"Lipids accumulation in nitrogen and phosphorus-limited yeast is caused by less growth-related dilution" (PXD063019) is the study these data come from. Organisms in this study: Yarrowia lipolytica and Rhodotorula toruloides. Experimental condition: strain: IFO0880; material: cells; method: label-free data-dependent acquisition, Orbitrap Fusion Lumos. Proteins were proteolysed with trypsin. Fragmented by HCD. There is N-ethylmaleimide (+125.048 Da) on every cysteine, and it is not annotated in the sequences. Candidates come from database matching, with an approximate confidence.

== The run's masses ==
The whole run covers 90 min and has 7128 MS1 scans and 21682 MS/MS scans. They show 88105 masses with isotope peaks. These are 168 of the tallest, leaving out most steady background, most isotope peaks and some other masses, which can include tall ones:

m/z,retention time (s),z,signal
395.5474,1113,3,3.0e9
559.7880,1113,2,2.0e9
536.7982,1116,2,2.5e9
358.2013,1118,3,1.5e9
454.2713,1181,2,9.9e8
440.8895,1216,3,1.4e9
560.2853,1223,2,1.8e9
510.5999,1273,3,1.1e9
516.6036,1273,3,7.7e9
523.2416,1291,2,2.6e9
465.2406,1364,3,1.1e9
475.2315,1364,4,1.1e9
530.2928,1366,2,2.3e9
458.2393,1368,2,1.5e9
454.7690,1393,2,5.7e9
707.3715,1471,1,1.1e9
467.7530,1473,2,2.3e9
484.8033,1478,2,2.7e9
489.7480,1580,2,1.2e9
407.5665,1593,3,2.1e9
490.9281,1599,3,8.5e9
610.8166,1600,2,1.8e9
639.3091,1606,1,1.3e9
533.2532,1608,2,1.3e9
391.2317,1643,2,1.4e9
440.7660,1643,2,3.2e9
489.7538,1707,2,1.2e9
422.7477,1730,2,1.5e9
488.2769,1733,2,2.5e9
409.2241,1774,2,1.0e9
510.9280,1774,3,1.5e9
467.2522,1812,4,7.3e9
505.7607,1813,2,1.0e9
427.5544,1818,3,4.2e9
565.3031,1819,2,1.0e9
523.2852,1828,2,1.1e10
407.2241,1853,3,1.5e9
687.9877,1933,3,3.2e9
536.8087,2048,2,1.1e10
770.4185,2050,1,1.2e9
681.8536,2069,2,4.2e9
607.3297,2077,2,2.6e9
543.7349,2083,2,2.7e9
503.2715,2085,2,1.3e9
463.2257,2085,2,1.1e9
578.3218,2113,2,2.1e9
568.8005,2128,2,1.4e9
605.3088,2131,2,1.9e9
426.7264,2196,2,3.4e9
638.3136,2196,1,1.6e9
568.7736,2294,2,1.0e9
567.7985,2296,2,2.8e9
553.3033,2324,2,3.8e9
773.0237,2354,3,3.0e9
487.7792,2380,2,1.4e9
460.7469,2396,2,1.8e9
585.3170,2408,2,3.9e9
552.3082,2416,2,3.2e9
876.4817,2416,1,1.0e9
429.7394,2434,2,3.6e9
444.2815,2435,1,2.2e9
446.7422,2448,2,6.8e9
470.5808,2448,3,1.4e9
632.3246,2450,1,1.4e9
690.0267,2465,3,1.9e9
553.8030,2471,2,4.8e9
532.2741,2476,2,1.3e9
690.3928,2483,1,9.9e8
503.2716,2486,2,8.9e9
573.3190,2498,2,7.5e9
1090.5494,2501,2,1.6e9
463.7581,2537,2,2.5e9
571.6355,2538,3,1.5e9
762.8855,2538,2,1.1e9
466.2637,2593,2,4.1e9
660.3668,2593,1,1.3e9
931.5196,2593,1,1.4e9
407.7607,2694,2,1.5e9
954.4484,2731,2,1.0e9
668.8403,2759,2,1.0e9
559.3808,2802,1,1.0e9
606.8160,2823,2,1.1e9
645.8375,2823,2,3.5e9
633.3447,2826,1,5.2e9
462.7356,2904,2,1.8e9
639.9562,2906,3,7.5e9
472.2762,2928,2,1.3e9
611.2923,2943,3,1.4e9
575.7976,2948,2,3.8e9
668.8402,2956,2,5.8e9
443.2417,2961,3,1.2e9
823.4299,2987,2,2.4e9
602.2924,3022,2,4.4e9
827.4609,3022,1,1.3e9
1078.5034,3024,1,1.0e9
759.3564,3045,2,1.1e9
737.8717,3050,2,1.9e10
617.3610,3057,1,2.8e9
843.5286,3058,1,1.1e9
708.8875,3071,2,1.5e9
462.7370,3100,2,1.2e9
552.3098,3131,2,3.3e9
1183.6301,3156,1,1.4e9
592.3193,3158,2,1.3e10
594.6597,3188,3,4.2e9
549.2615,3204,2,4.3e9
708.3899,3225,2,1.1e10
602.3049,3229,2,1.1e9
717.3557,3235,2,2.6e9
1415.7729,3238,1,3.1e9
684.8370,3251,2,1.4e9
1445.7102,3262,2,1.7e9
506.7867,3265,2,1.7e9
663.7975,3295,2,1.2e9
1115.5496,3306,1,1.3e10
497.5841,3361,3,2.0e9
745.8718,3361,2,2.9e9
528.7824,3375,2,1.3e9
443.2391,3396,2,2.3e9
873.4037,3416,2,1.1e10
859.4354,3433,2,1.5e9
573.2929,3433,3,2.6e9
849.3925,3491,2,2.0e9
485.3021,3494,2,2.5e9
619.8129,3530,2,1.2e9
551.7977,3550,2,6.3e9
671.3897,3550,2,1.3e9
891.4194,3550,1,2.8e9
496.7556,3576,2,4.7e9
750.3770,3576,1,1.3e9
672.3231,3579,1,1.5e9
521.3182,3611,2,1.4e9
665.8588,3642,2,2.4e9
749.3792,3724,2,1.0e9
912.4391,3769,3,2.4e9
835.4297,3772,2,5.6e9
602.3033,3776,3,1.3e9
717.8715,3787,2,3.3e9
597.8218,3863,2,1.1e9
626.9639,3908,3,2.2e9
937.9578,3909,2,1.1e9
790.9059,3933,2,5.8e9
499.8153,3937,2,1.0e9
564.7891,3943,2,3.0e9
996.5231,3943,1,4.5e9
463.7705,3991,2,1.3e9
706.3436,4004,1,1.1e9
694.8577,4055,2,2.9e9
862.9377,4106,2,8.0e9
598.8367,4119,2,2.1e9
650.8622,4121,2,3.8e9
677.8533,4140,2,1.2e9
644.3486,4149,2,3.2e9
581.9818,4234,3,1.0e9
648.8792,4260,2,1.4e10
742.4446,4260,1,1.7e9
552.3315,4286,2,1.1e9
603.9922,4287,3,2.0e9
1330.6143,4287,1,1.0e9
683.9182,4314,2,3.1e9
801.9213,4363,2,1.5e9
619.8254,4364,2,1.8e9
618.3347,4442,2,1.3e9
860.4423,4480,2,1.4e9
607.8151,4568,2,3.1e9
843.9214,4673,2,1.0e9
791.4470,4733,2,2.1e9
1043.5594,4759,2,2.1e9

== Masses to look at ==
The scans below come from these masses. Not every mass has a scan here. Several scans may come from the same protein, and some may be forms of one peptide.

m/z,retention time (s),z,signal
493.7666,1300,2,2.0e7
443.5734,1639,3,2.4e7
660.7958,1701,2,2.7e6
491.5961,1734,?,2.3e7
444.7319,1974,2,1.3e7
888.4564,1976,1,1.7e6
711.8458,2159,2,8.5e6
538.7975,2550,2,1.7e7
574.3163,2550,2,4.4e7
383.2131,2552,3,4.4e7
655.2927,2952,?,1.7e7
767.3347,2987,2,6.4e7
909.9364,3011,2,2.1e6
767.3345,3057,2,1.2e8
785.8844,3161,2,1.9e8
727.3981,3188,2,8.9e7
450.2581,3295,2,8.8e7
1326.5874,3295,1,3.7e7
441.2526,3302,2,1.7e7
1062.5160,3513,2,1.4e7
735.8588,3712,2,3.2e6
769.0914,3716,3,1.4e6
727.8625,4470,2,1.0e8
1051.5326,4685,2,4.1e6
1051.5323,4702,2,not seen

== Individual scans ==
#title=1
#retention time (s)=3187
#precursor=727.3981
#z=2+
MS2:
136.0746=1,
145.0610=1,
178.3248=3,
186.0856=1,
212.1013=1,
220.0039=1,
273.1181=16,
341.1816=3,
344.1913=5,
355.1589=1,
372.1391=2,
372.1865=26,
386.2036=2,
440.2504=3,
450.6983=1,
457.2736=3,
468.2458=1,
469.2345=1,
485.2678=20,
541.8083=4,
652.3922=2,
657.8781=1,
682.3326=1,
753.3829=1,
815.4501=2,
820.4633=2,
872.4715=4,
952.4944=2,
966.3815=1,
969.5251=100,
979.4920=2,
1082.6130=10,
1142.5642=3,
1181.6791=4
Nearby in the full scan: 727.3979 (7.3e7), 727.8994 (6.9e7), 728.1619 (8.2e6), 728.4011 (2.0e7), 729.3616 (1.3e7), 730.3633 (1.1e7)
Peptide call: not identified

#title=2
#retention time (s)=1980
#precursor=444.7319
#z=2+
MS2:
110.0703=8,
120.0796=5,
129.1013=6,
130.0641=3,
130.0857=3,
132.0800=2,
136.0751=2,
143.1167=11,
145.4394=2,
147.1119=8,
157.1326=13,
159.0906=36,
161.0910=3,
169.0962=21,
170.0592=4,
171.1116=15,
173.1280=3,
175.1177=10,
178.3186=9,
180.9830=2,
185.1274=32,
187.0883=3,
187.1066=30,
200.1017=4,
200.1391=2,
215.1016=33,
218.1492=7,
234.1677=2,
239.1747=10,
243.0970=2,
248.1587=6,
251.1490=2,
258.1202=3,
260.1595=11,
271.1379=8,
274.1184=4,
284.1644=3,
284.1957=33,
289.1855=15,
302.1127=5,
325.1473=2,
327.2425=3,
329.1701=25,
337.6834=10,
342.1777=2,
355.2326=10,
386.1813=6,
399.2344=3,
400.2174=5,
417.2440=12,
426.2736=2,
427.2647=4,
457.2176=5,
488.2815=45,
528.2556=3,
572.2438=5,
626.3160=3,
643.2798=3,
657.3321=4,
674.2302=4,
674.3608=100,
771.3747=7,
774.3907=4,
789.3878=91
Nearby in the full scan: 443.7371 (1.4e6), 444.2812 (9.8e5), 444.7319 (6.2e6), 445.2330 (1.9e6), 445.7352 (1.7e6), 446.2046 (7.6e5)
Peptide call: VDWAQAAK
Assignment confidence: 99%
Protein: Replication protein A subunit (FGENESH: predicted gene_7.290, A0A0K3CE99)
Ion assignments: 147.1119 (y1 +K) | 218.1492 (y2 +A) | 289.1855 (y3 +A) | 417.2440 (y4 +Q) | 488.2815 (y5 +A) | 674.3608 (y6 +W) | 337.6834 (y6 2+) | 789.3878 (y7 +D) | 215.1016 (b2 +VD) | 129.1013 (y1-H2O) | 130.0857 (y1-NH3) | 200.1391 (y2-H2O) | 399.2344 (y4-H2O) | 400.2174 (y4-NH3) | 657.3321 (y6-NH3) | 329.1701 (y6-NH3 2+) | 771.3747 (y7-H2O) | 187.1066 (a2) | 200.1017 (int(AQ)) | 271.1379 (int(AQA)) | 274.1184 (int(DW-CO)) | 302.1127 (int(DW)) | 342.1777 (int(AQAA)) | 386.1813 (int(WAQ)) | 457.2176 (int(WAQA)) | 159.0906 (immonium W)

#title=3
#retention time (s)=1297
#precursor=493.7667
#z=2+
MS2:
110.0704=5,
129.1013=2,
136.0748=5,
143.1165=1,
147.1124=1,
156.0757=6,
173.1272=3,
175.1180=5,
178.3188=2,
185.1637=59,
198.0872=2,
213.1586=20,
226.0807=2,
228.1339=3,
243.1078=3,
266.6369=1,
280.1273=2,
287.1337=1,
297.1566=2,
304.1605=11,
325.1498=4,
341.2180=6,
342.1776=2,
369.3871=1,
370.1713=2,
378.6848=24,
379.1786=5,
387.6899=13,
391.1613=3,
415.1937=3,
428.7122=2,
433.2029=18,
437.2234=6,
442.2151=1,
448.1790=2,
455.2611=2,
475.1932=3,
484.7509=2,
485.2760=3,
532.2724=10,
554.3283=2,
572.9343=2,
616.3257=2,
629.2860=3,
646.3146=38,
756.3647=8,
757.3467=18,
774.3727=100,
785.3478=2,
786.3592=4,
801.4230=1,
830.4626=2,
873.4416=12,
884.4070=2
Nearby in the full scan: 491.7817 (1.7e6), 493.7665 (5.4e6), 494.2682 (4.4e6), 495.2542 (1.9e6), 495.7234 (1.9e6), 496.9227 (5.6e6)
Peptide call: LVQNVEER
Assignment confidence: 99%
Protein: Sensitive to high expression protein 9, mitochondrial (AAT19DRAFT_8694, A0A2T0AHZ4)
Ion assignments: 175.1180 (y1 +R) | 304.1605 (y2 +E) | 433.2029 (y3 +E) | 532.2724 (y4 +V) | 266.6369 (y4 2+) | 646.3146 (y5 +N) | 774.3727 (y6 +Q) | 387.6899 (y6 2+) | 873.4416 (y7 +V) | 437.2234 (y7 2+) | 213.1586 (b2 +LV) | 341.2180 (b3 +Q) | 455.2611 (b4 +N) | 554.3283 (b5 +V) | 287.1337 (y2-NH3) | 415.1937 (y3-H2O) | 629.2860 (y5-NH3) | 756.3647 (y6-H2O) | 757.3467 (y6-NH3) | 378.6848 (y6-H2O 2+) | 379.1786 (y6-NH3 2+) | 428.7122 (y7-NH3 2+) | 185.1637 (a2) | 228.1339 (int(VQ)) | 243.1078 (int(QN)) | 342.1776 (int(VQN))

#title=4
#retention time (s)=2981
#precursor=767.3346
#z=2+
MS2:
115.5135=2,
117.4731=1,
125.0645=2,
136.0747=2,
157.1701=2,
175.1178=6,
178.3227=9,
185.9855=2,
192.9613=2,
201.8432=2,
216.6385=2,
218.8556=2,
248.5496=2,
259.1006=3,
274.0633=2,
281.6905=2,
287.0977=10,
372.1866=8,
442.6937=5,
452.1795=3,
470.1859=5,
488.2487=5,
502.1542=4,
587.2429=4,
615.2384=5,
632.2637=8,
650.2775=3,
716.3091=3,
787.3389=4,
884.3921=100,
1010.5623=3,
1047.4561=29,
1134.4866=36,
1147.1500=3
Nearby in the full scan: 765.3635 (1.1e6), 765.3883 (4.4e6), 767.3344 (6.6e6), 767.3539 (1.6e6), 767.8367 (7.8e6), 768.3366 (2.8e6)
Peptide call: GDNLSYPACPTDR
Assignment confidence: 99%
Protein: Replication protein A subunit (FGENESH: predicted gene_7.290, A0A0K3CE99)
Ion assignments: 175.1178 (y1 +R) | 488.2487 (y4 +PTD) | 716.3091 (y5 +C) | 787.3389 (y6 +A) | 884.3921 (y7 +P) | 1047.4561 (y8 +Y) | 1134.4866 (y9 +S) | 287.0977 (b3 +GDN) | 650.2775 (b6 +LSY) | 470.1859 (b5-NH3) | 632.2637 (b6-H2O) | 259.1006 (a3) | 136.0747 (immonium Y)

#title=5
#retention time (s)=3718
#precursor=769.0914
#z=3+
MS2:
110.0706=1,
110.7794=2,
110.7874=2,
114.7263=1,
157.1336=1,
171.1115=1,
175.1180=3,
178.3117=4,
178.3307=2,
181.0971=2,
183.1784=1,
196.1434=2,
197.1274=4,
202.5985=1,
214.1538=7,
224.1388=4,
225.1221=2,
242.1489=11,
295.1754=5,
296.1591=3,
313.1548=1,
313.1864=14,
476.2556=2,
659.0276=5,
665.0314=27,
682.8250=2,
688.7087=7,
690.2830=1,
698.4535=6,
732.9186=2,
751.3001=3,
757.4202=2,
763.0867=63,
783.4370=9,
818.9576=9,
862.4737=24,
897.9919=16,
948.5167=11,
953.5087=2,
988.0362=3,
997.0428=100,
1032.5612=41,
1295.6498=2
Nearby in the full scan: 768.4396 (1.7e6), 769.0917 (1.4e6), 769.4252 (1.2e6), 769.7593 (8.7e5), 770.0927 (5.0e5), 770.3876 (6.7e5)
Peptide call: QLAPTASATAQAQRPDLLPSLR
Assignment confidence: 90%
Protein: RHTO0S18e00298g1_1 (RHTO0S_18e00298g, A0A061BES9)
Ion assignments: 175.1180 (y1 +R) | 698.4535 (y6) | 732.9186 (y13 2+) | 783.4370 (y14 2+ +T) | 818.9576 (y15 2+ +A) | 862.4737 (y16 2+ +S) | 897.9919 (y17 2+ +A) | 948.5167 (y18 2+ +T) | 997.0428 (y19 2+ +P) | 665.0314 (y19 3+) | 1032.5612 (y20 2+ +A) | 688.7087 (y20 3+) | 242.1489 (b2 +QL) | 313.1864 (b3 +A) | 988.0362 (y19-H2O 2+) | 224.1388 (b2-H2O) | 225.1221 (b2-NH3) | 295.1754 (b3-H2O) | 296.1591 (b3-NH3) | 214.1538 (a2) | 763.0867 (p-H2O 3+)

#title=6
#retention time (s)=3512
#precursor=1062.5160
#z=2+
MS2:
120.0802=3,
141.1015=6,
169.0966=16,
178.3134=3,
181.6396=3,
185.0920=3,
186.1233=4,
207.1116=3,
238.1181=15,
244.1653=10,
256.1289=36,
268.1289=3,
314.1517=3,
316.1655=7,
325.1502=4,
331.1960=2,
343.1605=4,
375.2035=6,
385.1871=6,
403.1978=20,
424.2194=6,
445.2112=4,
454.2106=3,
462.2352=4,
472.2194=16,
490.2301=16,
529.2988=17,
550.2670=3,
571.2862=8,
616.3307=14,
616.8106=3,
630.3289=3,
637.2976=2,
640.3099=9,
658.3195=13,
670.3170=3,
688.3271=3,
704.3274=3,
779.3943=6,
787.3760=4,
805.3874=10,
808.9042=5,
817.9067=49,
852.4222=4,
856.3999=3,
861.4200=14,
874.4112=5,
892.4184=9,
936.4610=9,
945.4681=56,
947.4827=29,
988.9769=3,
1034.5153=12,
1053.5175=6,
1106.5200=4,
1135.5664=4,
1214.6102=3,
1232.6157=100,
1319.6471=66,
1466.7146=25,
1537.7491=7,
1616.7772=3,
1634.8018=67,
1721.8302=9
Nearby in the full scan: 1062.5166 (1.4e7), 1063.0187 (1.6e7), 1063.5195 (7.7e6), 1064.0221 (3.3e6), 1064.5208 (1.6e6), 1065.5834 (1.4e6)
Peptide call: FSPASPAFSPTSPAYSPTSPK
Assignment confidence: 99%
Protein: DNA-directed RNA polymerase subunit (FGENESH: predicted gene_6.88, A0A0K3CFM9)
Ion assignments: 244.1653 (y2 +PK) | 331.1960 (y3 +S) | 529.2988 (y5 +PT) | 616.3307 (y6 +S) | 779.3943 (y7 +Y) | 947.4827 (y9 +PA) | 1034.5153 (y10 +S) | 1135.5664 (y11 +T) | 1232.6157 (y12 +P) | 616.8106 (y12 2+) | 1319.6471 (y13 +S) | 1466.7146 (y14 +F) | 1537.7491 (y15 +A) | 1634.8018 (y16 +P) | 817.9067 (y16 2+) | 1721.8302 (y17 +S) | 861.4200 (y17 2+) | 945.4681 (y19 2+ +PA) | 988.9769 (y20 2+ +S) | 403.1978 (b4) | 490.2301 (b5 +S) | 658.3195 (b7 +PA) | 805.3874 (b8 +F) | 892.4184 (b9 +S) | 1214.6102 (y12-H2O) | 808.9042 (y16-H2O 2+) | 852.4222 (y17-H2O 2+) | 936.4610 (y19-H2O 2+) | 314.1517 (b3-H2O) | 385.1871 (b4-H2O) | 472.2194 (b5-H2O) | 640.3099 (b7-H2O) | 787.3760 (b8-H2O) | 874.4112 (b9-H2O) | 207.1116 (a2) | 375.2035 (a4) | 462.2352 (a5) | 630.3289 (a7) | 1053.5175 (p-H2O 2+) | 141.1015 (int(PA-CO)) | 169.0966 (int(PA)) | 185.0920 (int(SP)) | 238.1181 (int(SPA-H2O)) | 256.1289 (int(SPA)) | 316.1655 (int(PAF)) | 343.1605 (int(SPAS)) | 424.2194 (int(PASPA)) | 571.2862 (int(PASPAF)) | 120.0802 (immonium F)

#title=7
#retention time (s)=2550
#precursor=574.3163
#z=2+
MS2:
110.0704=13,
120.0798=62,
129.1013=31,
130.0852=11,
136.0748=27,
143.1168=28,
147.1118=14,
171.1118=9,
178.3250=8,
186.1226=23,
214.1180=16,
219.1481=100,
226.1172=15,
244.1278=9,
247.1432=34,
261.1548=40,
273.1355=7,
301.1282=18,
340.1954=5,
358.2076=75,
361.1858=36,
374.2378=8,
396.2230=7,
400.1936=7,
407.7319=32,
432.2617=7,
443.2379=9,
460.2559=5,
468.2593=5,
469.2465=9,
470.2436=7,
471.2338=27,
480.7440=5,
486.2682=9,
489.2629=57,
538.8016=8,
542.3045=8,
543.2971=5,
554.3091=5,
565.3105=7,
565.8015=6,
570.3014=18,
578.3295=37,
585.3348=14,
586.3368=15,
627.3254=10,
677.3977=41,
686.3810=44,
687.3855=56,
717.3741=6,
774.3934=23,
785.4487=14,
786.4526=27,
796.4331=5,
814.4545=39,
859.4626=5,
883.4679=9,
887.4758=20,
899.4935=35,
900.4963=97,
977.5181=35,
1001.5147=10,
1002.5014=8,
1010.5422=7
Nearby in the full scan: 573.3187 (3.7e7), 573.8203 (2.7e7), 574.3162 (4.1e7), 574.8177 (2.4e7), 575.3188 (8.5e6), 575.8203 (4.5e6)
Peptide call: AVYHVGFINK
Assignment confidence: 99%
Protein: DNA-directed RNA polymerase subunit (FGENESH: predicted gene_6.88, A0A0K3CFM9)
Ion assignments: 147.1118 (y1 +K) | 261.1548 (y2 +N) | 374.2378 (y3 +I) | 578.3295 (y5 +GF) | 677.3977 (y6 +V) | 814.4545 (y7 +H) | 407.7319 (y7 2+) | 977.5181 (y8 +Y) | 489.2629 (y8 2+) | 538.8016 (y9 2+ +V) | 171.1118 (b2 +AV) | 471.2338 (b4 +YH) | 570.3014 (b5 +V) | 627.3254 (b6 +G) | 774.3934 (b7 +F) | 887.4758 (b8 +I) | 1001.5147 (b9 +N) | 129.1013 (y1-H2O) | 130.0852 (y1-NH3) | 244.1278 (y2-NH3) | 480.7440 (y8-NH3 2+) | 143.1168 (a2) | 443.2379 (a4) | 542.3045 (a5) | 565.3105 (p-H2O 2+) | 565.8015 (p-NH3 2+) | 273.1355 (int(YH-CO)) | 301.1282 (int(YH)) | 400.1936 (int(VYH)) | 110.0704 (immonium H) | 120.0798 (immonium F) | 136.0748 (immonium Y)
Apparently also in the isolation window: FVNVTVQPGGK/2 at m/z 573.32, with 247.1432 (b2) | 358.2076 (y4) | 361.1858 (b3) | 460.2559 (b4) | 486.2682 (y5) | 585.3348 (y6) | 686.3810 (y7) | 785.4487 (y8) | 899.4935 (y9)

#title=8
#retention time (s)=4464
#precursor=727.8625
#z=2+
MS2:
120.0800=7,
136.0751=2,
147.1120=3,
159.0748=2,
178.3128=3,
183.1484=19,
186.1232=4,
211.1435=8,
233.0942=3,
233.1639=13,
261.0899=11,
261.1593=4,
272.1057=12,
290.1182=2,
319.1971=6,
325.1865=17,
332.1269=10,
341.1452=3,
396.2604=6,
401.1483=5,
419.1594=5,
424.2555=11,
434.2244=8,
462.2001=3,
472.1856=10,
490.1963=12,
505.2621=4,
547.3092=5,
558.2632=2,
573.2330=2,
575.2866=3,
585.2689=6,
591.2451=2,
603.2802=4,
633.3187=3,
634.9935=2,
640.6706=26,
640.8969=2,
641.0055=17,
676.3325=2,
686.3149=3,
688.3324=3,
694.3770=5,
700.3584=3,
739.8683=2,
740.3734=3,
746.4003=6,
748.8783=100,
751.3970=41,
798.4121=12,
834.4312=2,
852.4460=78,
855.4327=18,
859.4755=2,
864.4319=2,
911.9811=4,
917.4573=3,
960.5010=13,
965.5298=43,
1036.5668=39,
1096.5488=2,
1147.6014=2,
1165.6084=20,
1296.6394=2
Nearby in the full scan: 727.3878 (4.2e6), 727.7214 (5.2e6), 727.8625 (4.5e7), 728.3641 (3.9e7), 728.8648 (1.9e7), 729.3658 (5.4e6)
Peptide call: GTMEAITGFIDTAK
Assignment confidence: 99%
Protein: DNA-directed RNA polymerase subunit (FGENESH: predicted gene_6.88, A0A0K3CFM9)
Ion assignments: 147.1120 (y1 +K) | 319.1971 (y3 +TA) | 434.2244 (y4 +D) | 547.3092 (y5 +I) | 694.3770 (y6 +F) | 751.3970 (y7 +G) | 852.4460 (y8 +T) | 965.5298 (y9 +I) | 1036.5668 (y10 +A) | 1165.6084 (y11 +E) | 1296.6394 (y12 +M) | 159.0748 (b2 +GT) | 290.1182 (b3 +M) | 419.1594 (b4 +E) | 490.1963 (b5 +A) | 603.2802 (b6 +I) | 834.4312 (y8-H2O) | 1147.6014 (y11-H2O) | 272.1057 (b3-H2O) | 401.1483 (b4-H2O) | 472.1856 (b5-H2O) | 585.2689 (b6-H2O) | 686.3149 (b7-H2O) | 462.2001 (a5) | 575.2866 (a6) | 233.0942 (int(TM)) | 233.1639 (int(FI-CO)) | 261.0899 (int(ME)) | 261.1593 (int(FI)) | 332.1269 (int(MEA)) | 120.0800 (immonium F)

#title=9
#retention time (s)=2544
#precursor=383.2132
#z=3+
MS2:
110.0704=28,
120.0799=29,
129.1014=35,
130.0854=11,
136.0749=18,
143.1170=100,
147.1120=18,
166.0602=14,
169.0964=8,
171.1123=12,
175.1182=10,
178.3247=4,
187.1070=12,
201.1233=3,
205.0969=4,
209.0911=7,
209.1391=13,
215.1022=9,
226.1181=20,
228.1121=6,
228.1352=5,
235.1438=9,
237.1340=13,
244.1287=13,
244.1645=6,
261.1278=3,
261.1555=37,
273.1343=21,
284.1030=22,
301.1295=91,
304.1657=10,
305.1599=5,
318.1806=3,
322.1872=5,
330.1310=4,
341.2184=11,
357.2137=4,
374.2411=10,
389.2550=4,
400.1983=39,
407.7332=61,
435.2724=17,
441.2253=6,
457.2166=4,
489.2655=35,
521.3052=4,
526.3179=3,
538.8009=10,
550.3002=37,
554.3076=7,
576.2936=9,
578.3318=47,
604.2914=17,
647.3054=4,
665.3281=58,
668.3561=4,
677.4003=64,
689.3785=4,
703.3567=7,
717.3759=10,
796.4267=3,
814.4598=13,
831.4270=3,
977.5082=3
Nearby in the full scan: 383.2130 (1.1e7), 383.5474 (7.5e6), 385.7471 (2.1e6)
Same neutral mass as scan 7, at another charge and at about the same time. The peaks in common include scan 7's y2, y3, y5, y6, y7, y7 2+, y8 2+ and y9 2+.
Peptide call: AVYHVGFINK
Assignment confidence: 99%
Protein: DNA-directed RNA polymerase subunit (FGENESH: predicted gene_6.88, A0A0K3CFM9)
Ion assignments: 147.1120 (y1 +K) | 261.1555 (y2 +N) | 374.2411 (y3 +I) | 521.3052 (y4 +F) | 578.3318 (y5 +G) | 677.4003 (y6 +V) | 814.4598 (y7 +H) | 407.7332 (y7 2+) | 489.2655 (y8 2+ +Y) | 538.8009 (y9 2+ +V) | 171.1123 (b2 +AV) | 129.1014 (y1-H2O) | 130.0854 (y1-NH3) | 244.1287 (y2-NH3) | 357.2137 (y3-NH3) | 305.1599 (b6-H2O 2+) | 143.1170 (a2) | 205.0969 (int(GF)) | 209.1391 (int(HV-CO)) | 228.1352 (int(IN)) | 237.1340 (int(HV)) | 273.1343 (int(YH-CO)) | 301.1295 (int(YH)) | 304.1657 (int(VGF)) | 318.1806 (int(GFI)) | 400.1983 (int(VYH)) | 441.2253 (int(HVGF)) | 110.0704 (immonium H) | 120.0799 (immonium F) | 136.0749 (immonium Y)

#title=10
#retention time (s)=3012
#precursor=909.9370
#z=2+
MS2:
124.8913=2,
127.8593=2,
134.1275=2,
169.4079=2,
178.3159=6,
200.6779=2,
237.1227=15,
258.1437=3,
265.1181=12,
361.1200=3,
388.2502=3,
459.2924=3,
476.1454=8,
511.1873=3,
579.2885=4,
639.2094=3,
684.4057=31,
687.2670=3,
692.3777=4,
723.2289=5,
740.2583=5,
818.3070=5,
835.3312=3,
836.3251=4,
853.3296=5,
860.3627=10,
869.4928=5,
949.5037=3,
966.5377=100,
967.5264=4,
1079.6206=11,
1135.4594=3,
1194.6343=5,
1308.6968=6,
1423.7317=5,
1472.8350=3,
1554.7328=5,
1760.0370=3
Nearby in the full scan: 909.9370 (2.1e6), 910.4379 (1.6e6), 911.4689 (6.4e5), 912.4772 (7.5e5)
Peptide call: TYMDNDLPGQPQALQK
Assignment confidence: 99%
Protein: DNA-directed RNA polymerase subunit (FGENESH: predicted gene_6.88, A0A0K3CFM9)
Ion assignments: 388.2502 (y3 +LQK) | 459.2924 (y4 +A) | 684.4057 (y6 +PQ) | 869.4928 (y8 +GQ) | 966.5377 (y9 +P) | 1079.6206 (y10 +L) | 1194.6343 (y11 +D) | 1308.6968 (y12 +N) | 1423.7317 (y13 +D) | 1554.7328 (y14 +M) | 265.1181 (b2 +TY) | 511.1873 (b4 +MD) | 740.2583 (b6 +ND) | 853.3296 (b7 +L) | 1135.4594 (b10 +PGQ) | 258.1437 (y2-NH3) | 949.5037 (y9-NH3) | 723.2289 (b6-NH3) | 835.3312 (b7-H2O) | 836.3251 (b7-NH3) | 237.1227 (a2) | 361.1200 (int(MDN)) | 476.1454 (int(MDND)) | 579.2885 (int(PGQPQA))

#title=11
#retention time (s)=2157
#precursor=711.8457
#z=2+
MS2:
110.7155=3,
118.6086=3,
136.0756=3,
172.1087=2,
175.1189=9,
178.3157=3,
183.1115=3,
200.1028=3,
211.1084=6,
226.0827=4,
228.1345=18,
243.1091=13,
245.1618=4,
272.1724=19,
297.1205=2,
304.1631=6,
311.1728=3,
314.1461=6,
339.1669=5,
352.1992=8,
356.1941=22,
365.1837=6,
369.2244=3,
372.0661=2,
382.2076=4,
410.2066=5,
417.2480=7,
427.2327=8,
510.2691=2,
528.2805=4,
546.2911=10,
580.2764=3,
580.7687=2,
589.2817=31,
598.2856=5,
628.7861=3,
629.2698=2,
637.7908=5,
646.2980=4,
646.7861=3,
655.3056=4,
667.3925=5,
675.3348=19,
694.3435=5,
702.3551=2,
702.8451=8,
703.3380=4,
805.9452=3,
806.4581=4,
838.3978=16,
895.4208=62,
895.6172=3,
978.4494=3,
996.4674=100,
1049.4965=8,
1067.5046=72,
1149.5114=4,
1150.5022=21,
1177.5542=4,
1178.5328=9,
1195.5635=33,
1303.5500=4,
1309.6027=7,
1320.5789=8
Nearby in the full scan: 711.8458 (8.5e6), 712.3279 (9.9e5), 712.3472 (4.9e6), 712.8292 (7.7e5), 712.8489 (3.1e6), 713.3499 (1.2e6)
Peptide call: INQATGYEEIER
Assignment confidence: 99%
Protein: Sensitive to high expression protein 9, mitochondrial (AAT19DRAFT_8694, A0A2T0AHZ4)
Ion assignments: 175.1189 (y1 +R) | 304.1631 (y2 +E) | 417.2480 (y3 +I) | 546.2911 (y4 +E) | 675.3348 (y5 +E) | 838.3978 (y6 +Y) | 895.4208 (y7 +G) | 996.4674 (y8 +T) | 1067.5046 (y9 +A) | 1195.5635 (y10 +Q) | 598.2856 (y10 2+) | 1309.6027 (y11 +N) | 655.3056 (y11 2+) | 228.1345 (b2 +IN) | 356.1941 (b3 +Q) | 427.2327 (b4 +A) | 528.2805 (b5 +T) | 978.4494 (y8-H2O) | 1049.4965 (y9-H2O) | 1177.5542 (y10-H2O) | 1178.5328 (y10-NH3) | 589.2817 (y10-H2O 2+) | 646.2980 (y11-H2O 2+) | 211.1084 (b2-NH3) | 339.1669 (b3-NH3) | 410.2066 (b4-NH3) | 510.2691 (b5-H2O) | 702.8451 (p-H2O 2+) | 703.3380 (p-NH3 2+) | 172.1087 (int(QA-CO)) | 200.1028 (int(QA)) | 243.1091 (int(NQ)) | 314.1461 (int(NQA)) | 136.0756 (immonium Y)

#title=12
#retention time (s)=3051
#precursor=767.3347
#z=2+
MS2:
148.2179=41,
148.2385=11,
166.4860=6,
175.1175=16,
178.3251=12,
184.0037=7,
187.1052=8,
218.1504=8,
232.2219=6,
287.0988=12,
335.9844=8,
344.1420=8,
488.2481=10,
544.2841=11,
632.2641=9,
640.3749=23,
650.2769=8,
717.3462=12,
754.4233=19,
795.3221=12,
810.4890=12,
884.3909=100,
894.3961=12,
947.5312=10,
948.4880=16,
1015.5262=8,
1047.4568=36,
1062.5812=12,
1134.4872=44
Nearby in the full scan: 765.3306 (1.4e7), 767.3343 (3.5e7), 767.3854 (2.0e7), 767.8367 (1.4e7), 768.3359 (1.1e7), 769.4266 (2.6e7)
The same precursor as scan 4. Shared peaks include that scan's b3, b6, y1, y4, y7, y8 and y9.
Peptide call: GDNLSYPACPTDR
Assignment confidence: 99%
Protein: Replication protein A subunit (FGENESH: predicted gene_7.290, A0A0K3CE99)
Ion assignments: 175.1175 (y1 +R) | 488.2481 (y4 +PTD) | 884.3909 (y7 +PAC) | 1047.4568 (y8 +Y) | 1134.4872 (y9 +S) | 287.0988 (b3 +GDN) | 650.2769 (b6 +LSY) | 632.2641 (b6-H2O)

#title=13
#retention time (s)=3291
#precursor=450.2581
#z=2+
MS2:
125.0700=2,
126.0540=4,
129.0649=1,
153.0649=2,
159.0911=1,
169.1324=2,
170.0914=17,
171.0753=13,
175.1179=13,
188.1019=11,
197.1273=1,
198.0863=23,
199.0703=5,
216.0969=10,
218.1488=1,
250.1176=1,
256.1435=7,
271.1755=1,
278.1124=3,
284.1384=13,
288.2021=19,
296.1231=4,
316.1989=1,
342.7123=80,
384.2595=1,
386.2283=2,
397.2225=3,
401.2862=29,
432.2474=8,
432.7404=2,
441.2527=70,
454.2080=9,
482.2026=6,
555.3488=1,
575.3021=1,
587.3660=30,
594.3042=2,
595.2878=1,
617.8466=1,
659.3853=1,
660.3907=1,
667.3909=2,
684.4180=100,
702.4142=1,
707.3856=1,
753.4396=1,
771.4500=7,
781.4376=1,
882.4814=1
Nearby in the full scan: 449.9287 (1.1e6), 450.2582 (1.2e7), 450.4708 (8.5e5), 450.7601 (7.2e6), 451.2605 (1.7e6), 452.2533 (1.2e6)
Peptide call: QSPWLLR
Assignment confidence: 99%
Protein: DNA-directed RNA polymerase subunit (FGENESH: predicted gene_6.88, A0A0K3CFM9)
Ion assignments: 175.1179 (y1 +R) | 288.2021 (y2 +L) | 401.2862 (y3 +L) | 587.3660 (y4 +W) | 684.4180 (y5 +P) | 342.7123 (y5 2+) | 771.4500 (y6 +S) | 386.2283 (y6 2+) | 216.0969 (b2 +QS) | 271.1755 (y2-NH3) | 384.2595 (y3-NH3) | 667.3909 (y5-NH3) | 753.4396 (y6-H2O) | 198.0863 (b2-H2O) | 199.0703 (b2-NH3) | 296.1231 (b3-NH3) | 482.2026 (b4-NH3) | 594.3042 (b5-H2O) | 595.2878 (b5-NH3) | 707.3856 (b6-H2O) | 188.1019 (a2) | 441.2527 (p-H2O 2+) | 256.1435 (int(PW-CO)) | 284.1384 (int(PW)) | 397.2225 (int(PWL)) | 159.0911 (immonium W)

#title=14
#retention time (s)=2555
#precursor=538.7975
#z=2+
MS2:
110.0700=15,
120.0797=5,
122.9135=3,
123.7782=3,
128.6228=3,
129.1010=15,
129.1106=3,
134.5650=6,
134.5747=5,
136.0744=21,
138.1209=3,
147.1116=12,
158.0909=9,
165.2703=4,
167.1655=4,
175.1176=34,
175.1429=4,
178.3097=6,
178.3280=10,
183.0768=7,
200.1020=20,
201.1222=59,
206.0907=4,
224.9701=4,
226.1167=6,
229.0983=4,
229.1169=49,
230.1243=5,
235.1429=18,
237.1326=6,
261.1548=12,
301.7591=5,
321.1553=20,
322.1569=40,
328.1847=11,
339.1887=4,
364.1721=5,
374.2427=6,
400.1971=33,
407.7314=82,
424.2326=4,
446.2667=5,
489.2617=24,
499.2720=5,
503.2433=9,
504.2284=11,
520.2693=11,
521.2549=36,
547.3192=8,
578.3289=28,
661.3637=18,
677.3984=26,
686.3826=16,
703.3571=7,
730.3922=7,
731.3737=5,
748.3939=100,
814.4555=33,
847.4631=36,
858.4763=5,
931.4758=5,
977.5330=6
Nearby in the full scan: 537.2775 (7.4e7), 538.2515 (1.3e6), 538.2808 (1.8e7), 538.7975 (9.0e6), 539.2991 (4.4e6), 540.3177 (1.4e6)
Against scan 9, this peptide measures about 71.04 Da lighter. The two peak together, so the shorter may have broken off the longer in the ion source. Shared peaks include scan 9's y1, y2, y3, y5, y6, y7, y7 2+ and y8 2+.
Peptide call: VYHVGFINK
Assignment confidence: 99%
Protein: DNA-directed RNA polymerase subunit (FGENESH: predicted gene_6.88, A0A0K3CFM9)
Ion assignments: 147.1116 (y1 +K) | 261.1548 (y2 +N) | 374.2427 (y3 +I) | 578.3289 (y5 +GF) | 677.3984 (y6 +V) | 814.4555 (y7 +H) | 407.7314 (y7 2+) | 977.5330 (y8 +Y) | 489.2617 (y8 2+) | 400.1971 (b3 +VYH) | 499.2720 (b4 +V) | 703.3571 (b6 +GF) | 129.1010 (y1-H2O) | 235.1429 (a2) | 110.0700 (immonium H) | 120.0797 (immonium F) | 136.0744 (immonium Y)

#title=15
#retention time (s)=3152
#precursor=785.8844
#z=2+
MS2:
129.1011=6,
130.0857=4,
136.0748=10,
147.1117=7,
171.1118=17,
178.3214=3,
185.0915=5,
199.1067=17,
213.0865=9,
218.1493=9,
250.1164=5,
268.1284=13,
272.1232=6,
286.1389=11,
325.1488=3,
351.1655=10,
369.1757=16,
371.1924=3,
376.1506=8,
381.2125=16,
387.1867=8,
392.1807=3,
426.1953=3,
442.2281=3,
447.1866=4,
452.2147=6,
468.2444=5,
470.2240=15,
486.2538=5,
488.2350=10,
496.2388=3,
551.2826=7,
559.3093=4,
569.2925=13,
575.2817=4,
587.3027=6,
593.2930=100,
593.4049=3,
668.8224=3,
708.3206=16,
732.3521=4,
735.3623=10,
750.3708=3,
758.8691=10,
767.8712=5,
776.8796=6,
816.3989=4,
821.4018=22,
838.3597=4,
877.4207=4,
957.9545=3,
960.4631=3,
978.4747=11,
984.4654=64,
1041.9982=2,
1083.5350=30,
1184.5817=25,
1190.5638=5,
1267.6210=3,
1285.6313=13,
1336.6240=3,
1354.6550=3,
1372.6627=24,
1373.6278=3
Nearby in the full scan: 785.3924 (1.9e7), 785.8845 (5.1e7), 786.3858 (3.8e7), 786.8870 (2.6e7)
Peptide call: TPSTTVYLDPDYAK
Assignment confidence: 99%
Protein: DNA-directed RNA polymerase subunit (FGENESH: predicted gene_6.88, A0A0K3CFM9)
Ion assignments: 147.1117 (y1 +K) | 218.1493 (y2 +A) | 381.2125 (y3 +Y) | 496.2388 (y4 +D) | 593.2930 (y5 +P) | 708.3206 (y6 +D) | 821.4018 (y7 +L) | 984.4654 (y8 +Y) | 1083.5350 (y9 +V) | 1184.5817 (y10 +T) | 1285.6313 (y11 +T) | 1372.6627 (y12 +S) | 735.3623 (y13 2+ +P) | 199.1067 (b2 +TP) | 286.1389 (b3 +S) | 387.1867 (b4 +T) | 488.2350 (b5 +T) | 587.3027 (b6 +V) | 750.3708 (b7 +Y) | 978.4747 (b9 +LD) | 1190.5638 (b11 +PD) | 129.1011 (y1-H2O) | 130.0857 (y1-NH3) | 575.2817 (y5-H2O) | 1267.6210 (y11-H2O) | 1354.6550 (y12-H2O) | 268.1284 (b3-H2O) | 369.1757 (b4-H2O) | 470.2240 (b5-H2O) | 569.2925 (b6-H2O) | 732.3521 (b7-H2O) | 960.4631 (b9-H2O) | 171.1118 (a2) | 559.3093 (a6) | 776.8796 (p-H2O 2+) | 185.0915 (int(PS)) | 213.0865 (int(DP)) | 376.1506 (int(PDY)) | 392.1807 (int(YLD)) | 447.1866 (int(PDYA)) | 486.2538 (int(PSTTV)) | 136.0748 (immonium Y)

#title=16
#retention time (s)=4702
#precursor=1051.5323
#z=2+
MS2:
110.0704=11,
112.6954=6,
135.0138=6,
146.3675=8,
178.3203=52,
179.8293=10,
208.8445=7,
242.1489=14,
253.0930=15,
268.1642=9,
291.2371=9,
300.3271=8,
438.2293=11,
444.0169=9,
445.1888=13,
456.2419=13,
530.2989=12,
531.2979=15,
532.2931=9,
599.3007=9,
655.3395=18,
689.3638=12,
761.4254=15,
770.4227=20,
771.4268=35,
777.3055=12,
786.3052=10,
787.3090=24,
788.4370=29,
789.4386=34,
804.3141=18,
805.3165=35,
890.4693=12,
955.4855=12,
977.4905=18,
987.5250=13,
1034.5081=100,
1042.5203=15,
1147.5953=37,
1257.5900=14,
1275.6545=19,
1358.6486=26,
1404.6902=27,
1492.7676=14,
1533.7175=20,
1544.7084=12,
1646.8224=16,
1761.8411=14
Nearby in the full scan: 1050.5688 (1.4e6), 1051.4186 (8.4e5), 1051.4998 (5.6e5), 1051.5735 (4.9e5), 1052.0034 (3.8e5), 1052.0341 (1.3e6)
Peptide call: IGAVDLEEQIGSESSAVLER
Assignment confidence: 99%
Protein: PX domain-containing protein (AAT19DRAFT_12036, A0A2T0AF50)
Ion assignments: 761.4254 (y7) | 890.4693 (y8 +E) | 977.4905 (y9 +S) | 1034.5081 (y10 +G) | 1147.5953 (y11 +I) | 1275.6545 (y12 +Q) | 1404.6902 (y13 +E) | 1533.7175 (y14 +E) | 1646.8224 (y15 +L) | 1761.8411 (y16 +D) | 242.1489 (b3 +IGA) | 456.2419 (b5 +VD) | 955.4855 (b9) | 438.2293 (b5-H2O) | 1042.5203 (p-H2O 2+)

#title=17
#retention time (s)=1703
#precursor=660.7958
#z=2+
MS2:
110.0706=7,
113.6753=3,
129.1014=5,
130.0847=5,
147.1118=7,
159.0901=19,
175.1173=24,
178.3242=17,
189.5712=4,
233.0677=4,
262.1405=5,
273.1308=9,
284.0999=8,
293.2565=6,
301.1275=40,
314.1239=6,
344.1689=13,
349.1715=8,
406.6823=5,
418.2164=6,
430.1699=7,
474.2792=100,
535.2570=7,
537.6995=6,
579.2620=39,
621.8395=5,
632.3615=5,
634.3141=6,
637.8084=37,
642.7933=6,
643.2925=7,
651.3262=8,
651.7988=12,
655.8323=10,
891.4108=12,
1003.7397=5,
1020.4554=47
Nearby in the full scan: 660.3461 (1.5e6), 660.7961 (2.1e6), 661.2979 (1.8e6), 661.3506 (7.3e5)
Peptide call: YHEEQVWSDK
Assignment confidence: 99%
Protein: Sensitive to high expression protein 9, mitochondrial (AAT19DRAFT_8694, A0A2T0AHZ4)
Ion assignments: 147.1118 (y1 +K) | 262.1405 (y2 +D) | 349.1715 (y3 +S) | 634.3141 (y5 +VW) | 891.4108 (y7 +EQ) | 1020.4554 (y8 +E) | 579.2620 (y9 2+ +H) | 301.1275 (b2 +YH) | 430.1699 (b3 +E) | 129.1014 (y1-H2O) | 130.0847 (y1-NH3) | 273.1308 (a2) | 110.0706 (immonium H) | 159.0901 (immonium W)

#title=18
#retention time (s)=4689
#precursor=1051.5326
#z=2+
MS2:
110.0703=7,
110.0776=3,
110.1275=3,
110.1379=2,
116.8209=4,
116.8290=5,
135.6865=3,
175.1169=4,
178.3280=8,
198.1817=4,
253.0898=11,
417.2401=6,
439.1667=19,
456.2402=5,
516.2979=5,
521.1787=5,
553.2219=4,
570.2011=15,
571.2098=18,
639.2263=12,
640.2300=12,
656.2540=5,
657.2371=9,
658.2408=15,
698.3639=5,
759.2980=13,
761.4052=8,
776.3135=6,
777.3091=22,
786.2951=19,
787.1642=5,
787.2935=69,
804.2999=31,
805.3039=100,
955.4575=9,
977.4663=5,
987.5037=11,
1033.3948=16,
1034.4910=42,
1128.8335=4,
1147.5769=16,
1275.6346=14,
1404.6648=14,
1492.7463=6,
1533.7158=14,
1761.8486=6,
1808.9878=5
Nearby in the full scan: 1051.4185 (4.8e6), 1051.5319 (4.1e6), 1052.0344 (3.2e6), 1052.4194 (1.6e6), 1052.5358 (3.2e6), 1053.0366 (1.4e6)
Same precursor as scan 16 and at about the same time. The peaks in common include that scan's b5, y10, y11, y12, y13, y14 and y16.
Peptide call: IGAVDLEEQIGSESSAVLER
Assignment confidence: 99%
Protein: PX domain-containing protein (AAT19DRAFT_12036, A0A2T0AF50)
Ion assignments: 175.1169 (y1 +R) | 417.2401 (y3 +LE) | 761.4052 (y7) | 977.4663 (y9 +SE) | 1034.4910 (y10 +G) | 1147.5769 (y11 +I) | 1275.6346 (y12 +Q) | 1404.6648 (y13 +E) | 1533.7158 (y14 +E) | 1761.8486 (y16 +DL) | 456.2402 (b5) | 698.3639 (b7 +LE) | 955.4575 (b9 +EQ)

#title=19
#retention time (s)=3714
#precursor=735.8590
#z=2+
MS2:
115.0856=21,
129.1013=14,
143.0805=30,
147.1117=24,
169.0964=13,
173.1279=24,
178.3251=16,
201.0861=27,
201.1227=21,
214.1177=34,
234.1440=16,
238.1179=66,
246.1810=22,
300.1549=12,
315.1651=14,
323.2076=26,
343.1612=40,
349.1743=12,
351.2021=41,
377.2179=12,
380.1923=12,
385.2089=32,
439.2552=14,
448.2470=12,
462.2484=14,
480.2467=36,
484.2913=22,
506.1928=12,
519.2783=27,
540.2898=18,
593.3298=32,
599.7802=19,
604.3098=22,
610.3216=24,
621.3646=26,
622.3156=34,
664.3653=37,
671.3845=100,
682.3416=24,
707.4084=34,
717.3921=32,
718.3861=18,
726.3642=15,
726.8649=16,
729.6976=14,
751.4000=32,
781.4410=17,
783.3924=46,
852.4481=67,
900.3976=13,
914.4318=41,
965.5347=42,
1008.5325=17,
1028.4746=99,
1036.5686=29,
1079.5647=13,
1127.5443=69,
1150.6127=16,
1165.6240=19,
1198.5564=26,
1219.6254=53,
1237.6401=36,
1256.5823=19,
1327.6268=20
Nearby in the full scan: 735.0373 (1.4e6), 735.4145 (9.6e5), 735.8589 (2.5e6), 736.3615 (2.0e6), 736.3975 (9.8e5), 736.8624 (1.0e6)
Relative to scan 8, this peptide measures about 15.99 Da heavier. Recurring here: that scan's y1, y7, y8, y9 and y10. Shifted by that mass: scan 8's b5 to 506.1928.
Peptide call: GTM[+15.9949]EAITGFIDTAK
Assignment confidence: 90%
Protein: DNA-directed RNA polymerase subunit (FGENESH: predicted gene_6.88, A0A0K3CFM9)
Ion assignments: 147.1117 (y1 +K) | 751.4000 (y7) | 852.4481 (y8 +T) | 965.5347 (y9 +I) | 1036.5686 (y10 +A) | 506.1928 (b5) | 129.1013 (y1-H2O) | 201.1227 (y2-NH3)

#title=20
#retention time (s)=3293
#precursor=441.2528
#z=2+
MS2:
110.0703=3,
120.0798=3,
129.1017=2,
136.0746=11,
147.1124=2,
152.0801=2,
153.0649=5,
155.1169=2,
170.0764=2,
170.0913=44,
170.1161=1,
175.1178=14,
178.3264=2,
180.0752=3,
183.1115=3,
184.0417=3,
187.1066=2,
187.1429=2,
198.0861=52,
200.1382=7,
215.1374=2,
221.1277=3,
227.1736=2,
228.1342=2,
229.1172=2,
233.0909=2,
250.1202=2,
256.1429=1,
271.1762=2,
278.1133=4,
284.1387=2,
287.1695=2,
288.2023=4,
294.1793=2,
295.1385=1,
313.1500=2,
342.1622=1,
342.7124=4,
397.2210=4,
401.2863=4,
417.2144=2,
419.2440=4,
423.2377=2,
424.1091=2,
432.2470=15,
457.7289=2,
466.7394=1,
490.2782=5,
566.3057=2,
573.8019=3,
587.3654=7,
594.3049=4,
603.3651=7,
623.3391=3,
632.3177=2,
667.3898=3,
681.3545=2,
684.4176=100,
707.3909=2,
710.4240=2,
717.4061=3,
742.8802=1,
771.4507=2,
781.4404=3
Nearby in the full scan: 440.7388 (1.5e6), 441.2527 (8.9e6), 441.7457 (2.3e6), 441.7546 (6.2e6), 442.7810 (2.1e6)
Against scan 13, the neutral mass is about 18.01 Da lighter. The peaks in common include scan 13's y1, y2, y3, y4, y5 and y5 2+. Moved by the same mass: scan 13's b2 to 198.0861.
Peptide call: QS[-18.0106]PWLLR
Assignment confidence: 70%
Protein: DNA-directed RNA polymerase subunit (FGENESH: predicted gene_6.88, A0A0K3CFM9), if the peptide is right
Ion assignments: 175.1178 (y1 +R) | 288.2023 (y2 +L) | 401.2863 (y3 +L) | 587.3654 (y4 +W) | 684.4176 (y5 +P) | 342.7124 (y5 2+) | 198.0861 (b2 +QS[-18.0106]) | 295.1385 (b3 +P) | 594.3049 (b5 +WL) | 707.3909 (b6 +L) | 271.1762 (y2-NH3) | 667.3898 (y5-NH3) | 180.0752 (b2-H2O) | 278.1133 (b3-NH3) | 170.0913 (a2) | 566.3057 (a5) | 432.2470 (p-H2O 2+) | 227.1736 (int(LL)) | 256.1429 (int(PW-CO)) | 284.1387 (int(PW)) | 397.2210 (int(PWL))

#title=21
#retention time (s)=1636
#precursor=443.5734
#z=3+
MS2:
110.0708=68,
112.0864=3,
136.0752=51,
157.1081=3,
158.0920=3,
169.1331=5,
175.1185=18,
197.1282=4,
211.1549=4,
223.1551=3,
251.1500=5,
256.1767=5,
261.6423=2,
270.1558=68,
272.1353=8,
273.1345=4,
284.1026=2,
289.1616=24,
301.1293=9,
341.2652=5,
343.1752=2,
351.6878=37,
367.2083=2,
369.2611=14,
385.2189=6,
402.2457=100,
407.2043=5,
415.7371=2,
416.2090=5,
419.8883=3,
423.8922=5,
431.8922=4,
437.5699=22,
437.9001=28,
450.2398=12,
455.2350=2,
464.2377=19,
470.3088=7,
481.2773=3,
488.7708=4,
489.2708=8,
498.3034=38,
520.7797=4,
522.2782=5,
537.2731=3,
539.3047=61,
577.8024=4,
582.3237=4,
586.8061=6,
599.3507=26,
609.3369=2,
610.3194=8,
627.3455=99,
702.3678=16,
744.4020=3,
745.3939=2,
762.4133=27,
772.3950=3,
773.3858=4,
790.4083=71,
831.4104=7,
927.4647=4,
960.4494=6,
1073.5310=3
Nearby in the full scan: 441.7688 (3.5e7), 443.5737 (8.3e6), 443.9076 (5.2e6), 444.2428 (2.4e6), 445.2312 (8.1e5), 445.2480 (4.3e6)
Peptide call: RVIEEYHLNR
Assignment confidence: 99%
Protein: DNA-directed RNA polymerase subunit (FGENESH: predicted gene_6.88, A0A0K3CFM9)
Ion assignments: 175.1185 (y1 +R) | 289.1616 (y2 +N) | 402.2457 (y3 +L) | 539.3047 (y4 +H) | 270.1558 (y4 2+) | 702.3678 (y5 +Y) | 351.6878 (y5 2+) | 831.4104 (y6 +E) | 416.2090 (y6 2+) | 960.4494 (y7 +E) | 1073.5310 (y8 +I) | 537.2731 (y8 2+) | 586.8061 (y9 2+ +V) | 256.1767 (b2 +RV) | 369.2611 (b3 +I) | 498.3034 (b4 +E) | 627.3455 (b5 +E) | 790.4083 (b6 +Y) | 927.4647 (b7 +H) | 464.2377 (b7 2+) | 520.7797 (b8 2+ +L) | 577.8024 (b9 2+ +N) | 157.1081 (y1-H2O) | 158.0920 (y1-NH3) | 272.1353 (y2-NH3) | 385.2189 (y3-NH3) | 522.2782 (y4-NH3) | 261.6423 (y4-NH3 2+) | 343.1752 (y5-NH3 2+) | 407.2043 (y6-H2O 2+) | 481.2773 (b4-NH3) | 609.3369 (b5-H2O) | 610.3194 (b5-NH3) | 772.3950 (b6-H2O) | 773.3858 (b6-NH3) | 455.2350 (b7-H2O 2+) | 341.2652 (a3) | 470.3088 (a4) | 599.3507 (a5) | 762.4133 (a6) | 437.5699 (p-H2O 3+) | 437.9001 (p-NH3 3+) | 223.1551 (int(HL-CO)) | 251.1500 (int(HL)) | 273.1345 (int(YH-CO)) | 301.1293 (int(YH)) | 110.0708 (immonium H) | 112.0864 (immonium R-NH3) | 136.0752 (immonium Y)

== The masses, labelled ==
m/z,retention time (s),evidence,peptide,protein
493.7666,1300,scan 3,LVQNVEER,"Sensitive to high expression protein 9, mitochondrial (A0A2T0AHZ4)"
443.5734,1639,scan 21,RVIEEYHLNR,DNA-directed RNA polymerase subunit (A0A0K3CFM9)
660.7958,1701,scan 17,YHEEQVWSDK,"Sensitive to high expression protein 9, mitochondrial (A0A2T0AHZ4)"
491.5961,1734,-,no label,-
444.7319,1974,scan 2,VDWAQAAK,Replication protein A subunit (A0A0K3CE99)
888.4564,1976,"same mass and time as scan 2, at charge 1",VDWAQAAK,Replication protein A subunit (A0A0K3CE99)
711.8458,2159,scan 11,INQATGYEEIER,"Sensitive to high expression protein 9, mitochondrial (A0A2T0AHZ4)"
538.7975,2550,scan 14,VYHVGFINK,DNA-directed RNA polymerase subunit (A0A0K3CFM9)
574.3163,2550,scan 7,AVYHVGFINK,DNA-directed RNA polymerase subunit (A0A0K3CFM9)
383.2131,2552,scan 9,AVYHVGFINK,DNA-directed RNA polymerase subunit (A0A0K3CFM9)
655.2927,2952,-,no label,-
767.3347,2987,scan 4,GDNLSYPACPTDR,Replication protein A subunit (A0A0K3CE99)
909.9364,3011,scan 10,TYMDNDLPGQPQALQK,DNA-directed RNA polymerase subunit (A0A0K3CFM9)
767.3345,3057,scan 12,GDNLSYPACPTDR,Replication protein A subunit (A0A0K3CE99)
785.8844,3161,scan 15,TPSTTVYLDPDYAK,DNA-directed RNA polymerase subunit (A0A0K3CFM9)
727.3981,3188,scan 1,no label,-
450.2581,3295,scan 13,QSPWLLR,DNA-directed RNA polymerase subunit (A0A0K3CFM9)
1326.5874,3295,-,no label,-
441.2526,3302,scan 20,QS[-18.0106]PWLLR (uncertain),"DNA-directed RNA polymerase subunit (A0A0K3CFM9), if the peptide is right"
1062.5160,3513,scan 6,FSPASPAFSPTSPAYSPTSPK,DNA-directed RNA polymerase subunit (A0A0K3CFM9)
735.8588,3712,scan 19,GTM[+15.9949]EAITGFIDTAK,DNA-directed RNA polymerase subunit (A0A0K3CFM9)
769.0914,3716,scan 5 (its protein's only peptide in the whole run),QLAPTASATAQAQRPDLLPSLR,RHTO0S18e00298g1_1 (A0A061BES9) (rests on one peptide)
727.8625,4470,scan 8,GTMEAITGFIDTAK,DNA-directed RNA polymerase subunit (A0A0K3CFM9)
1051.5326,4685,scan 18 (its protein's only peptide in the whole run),IGAVDLEEQIGSESSAVLER,PX domain-containing protein (A0A2T0AF50) (rests on one peptide)
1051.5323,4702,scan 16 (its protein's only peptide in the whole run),IGAVDLEEQIGSESSAVLER,PX domain-containing protein (A0A2T0AF50) (rests on one peptide)

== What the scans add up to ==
- Scans 2, 4 and 12: 2 peptides of Replication protein A subunit (FGENESH: predicted gene_7.290, A0A0K3CE99). These scans cover residues 480-492 and 604-611 of its 620 residues.
- Scans 3, 11 and 17: 3 peptides of Sensitive to high expression protein 9, mitochondrial (AAT19DRAFT_8694, A0A2T0AHZ4). These scans cover residues 133-144, 245-254 and 308-315 of its 446 residues.
- Scans 6, 7, 8, 9, 10, 13, 14, 15, 19 and 21: 8 peptides of DNA-directed RNA polymerase subunit (FGENESH: predicted gene_6.88, A0A0K3CFM9). These scans cover residues 91-100, 315-330, 686-699, 1042-1051, 1125-1138, 1200-1206 and 1663-1683 of its 1766 residues. Scan 20 may belong here too.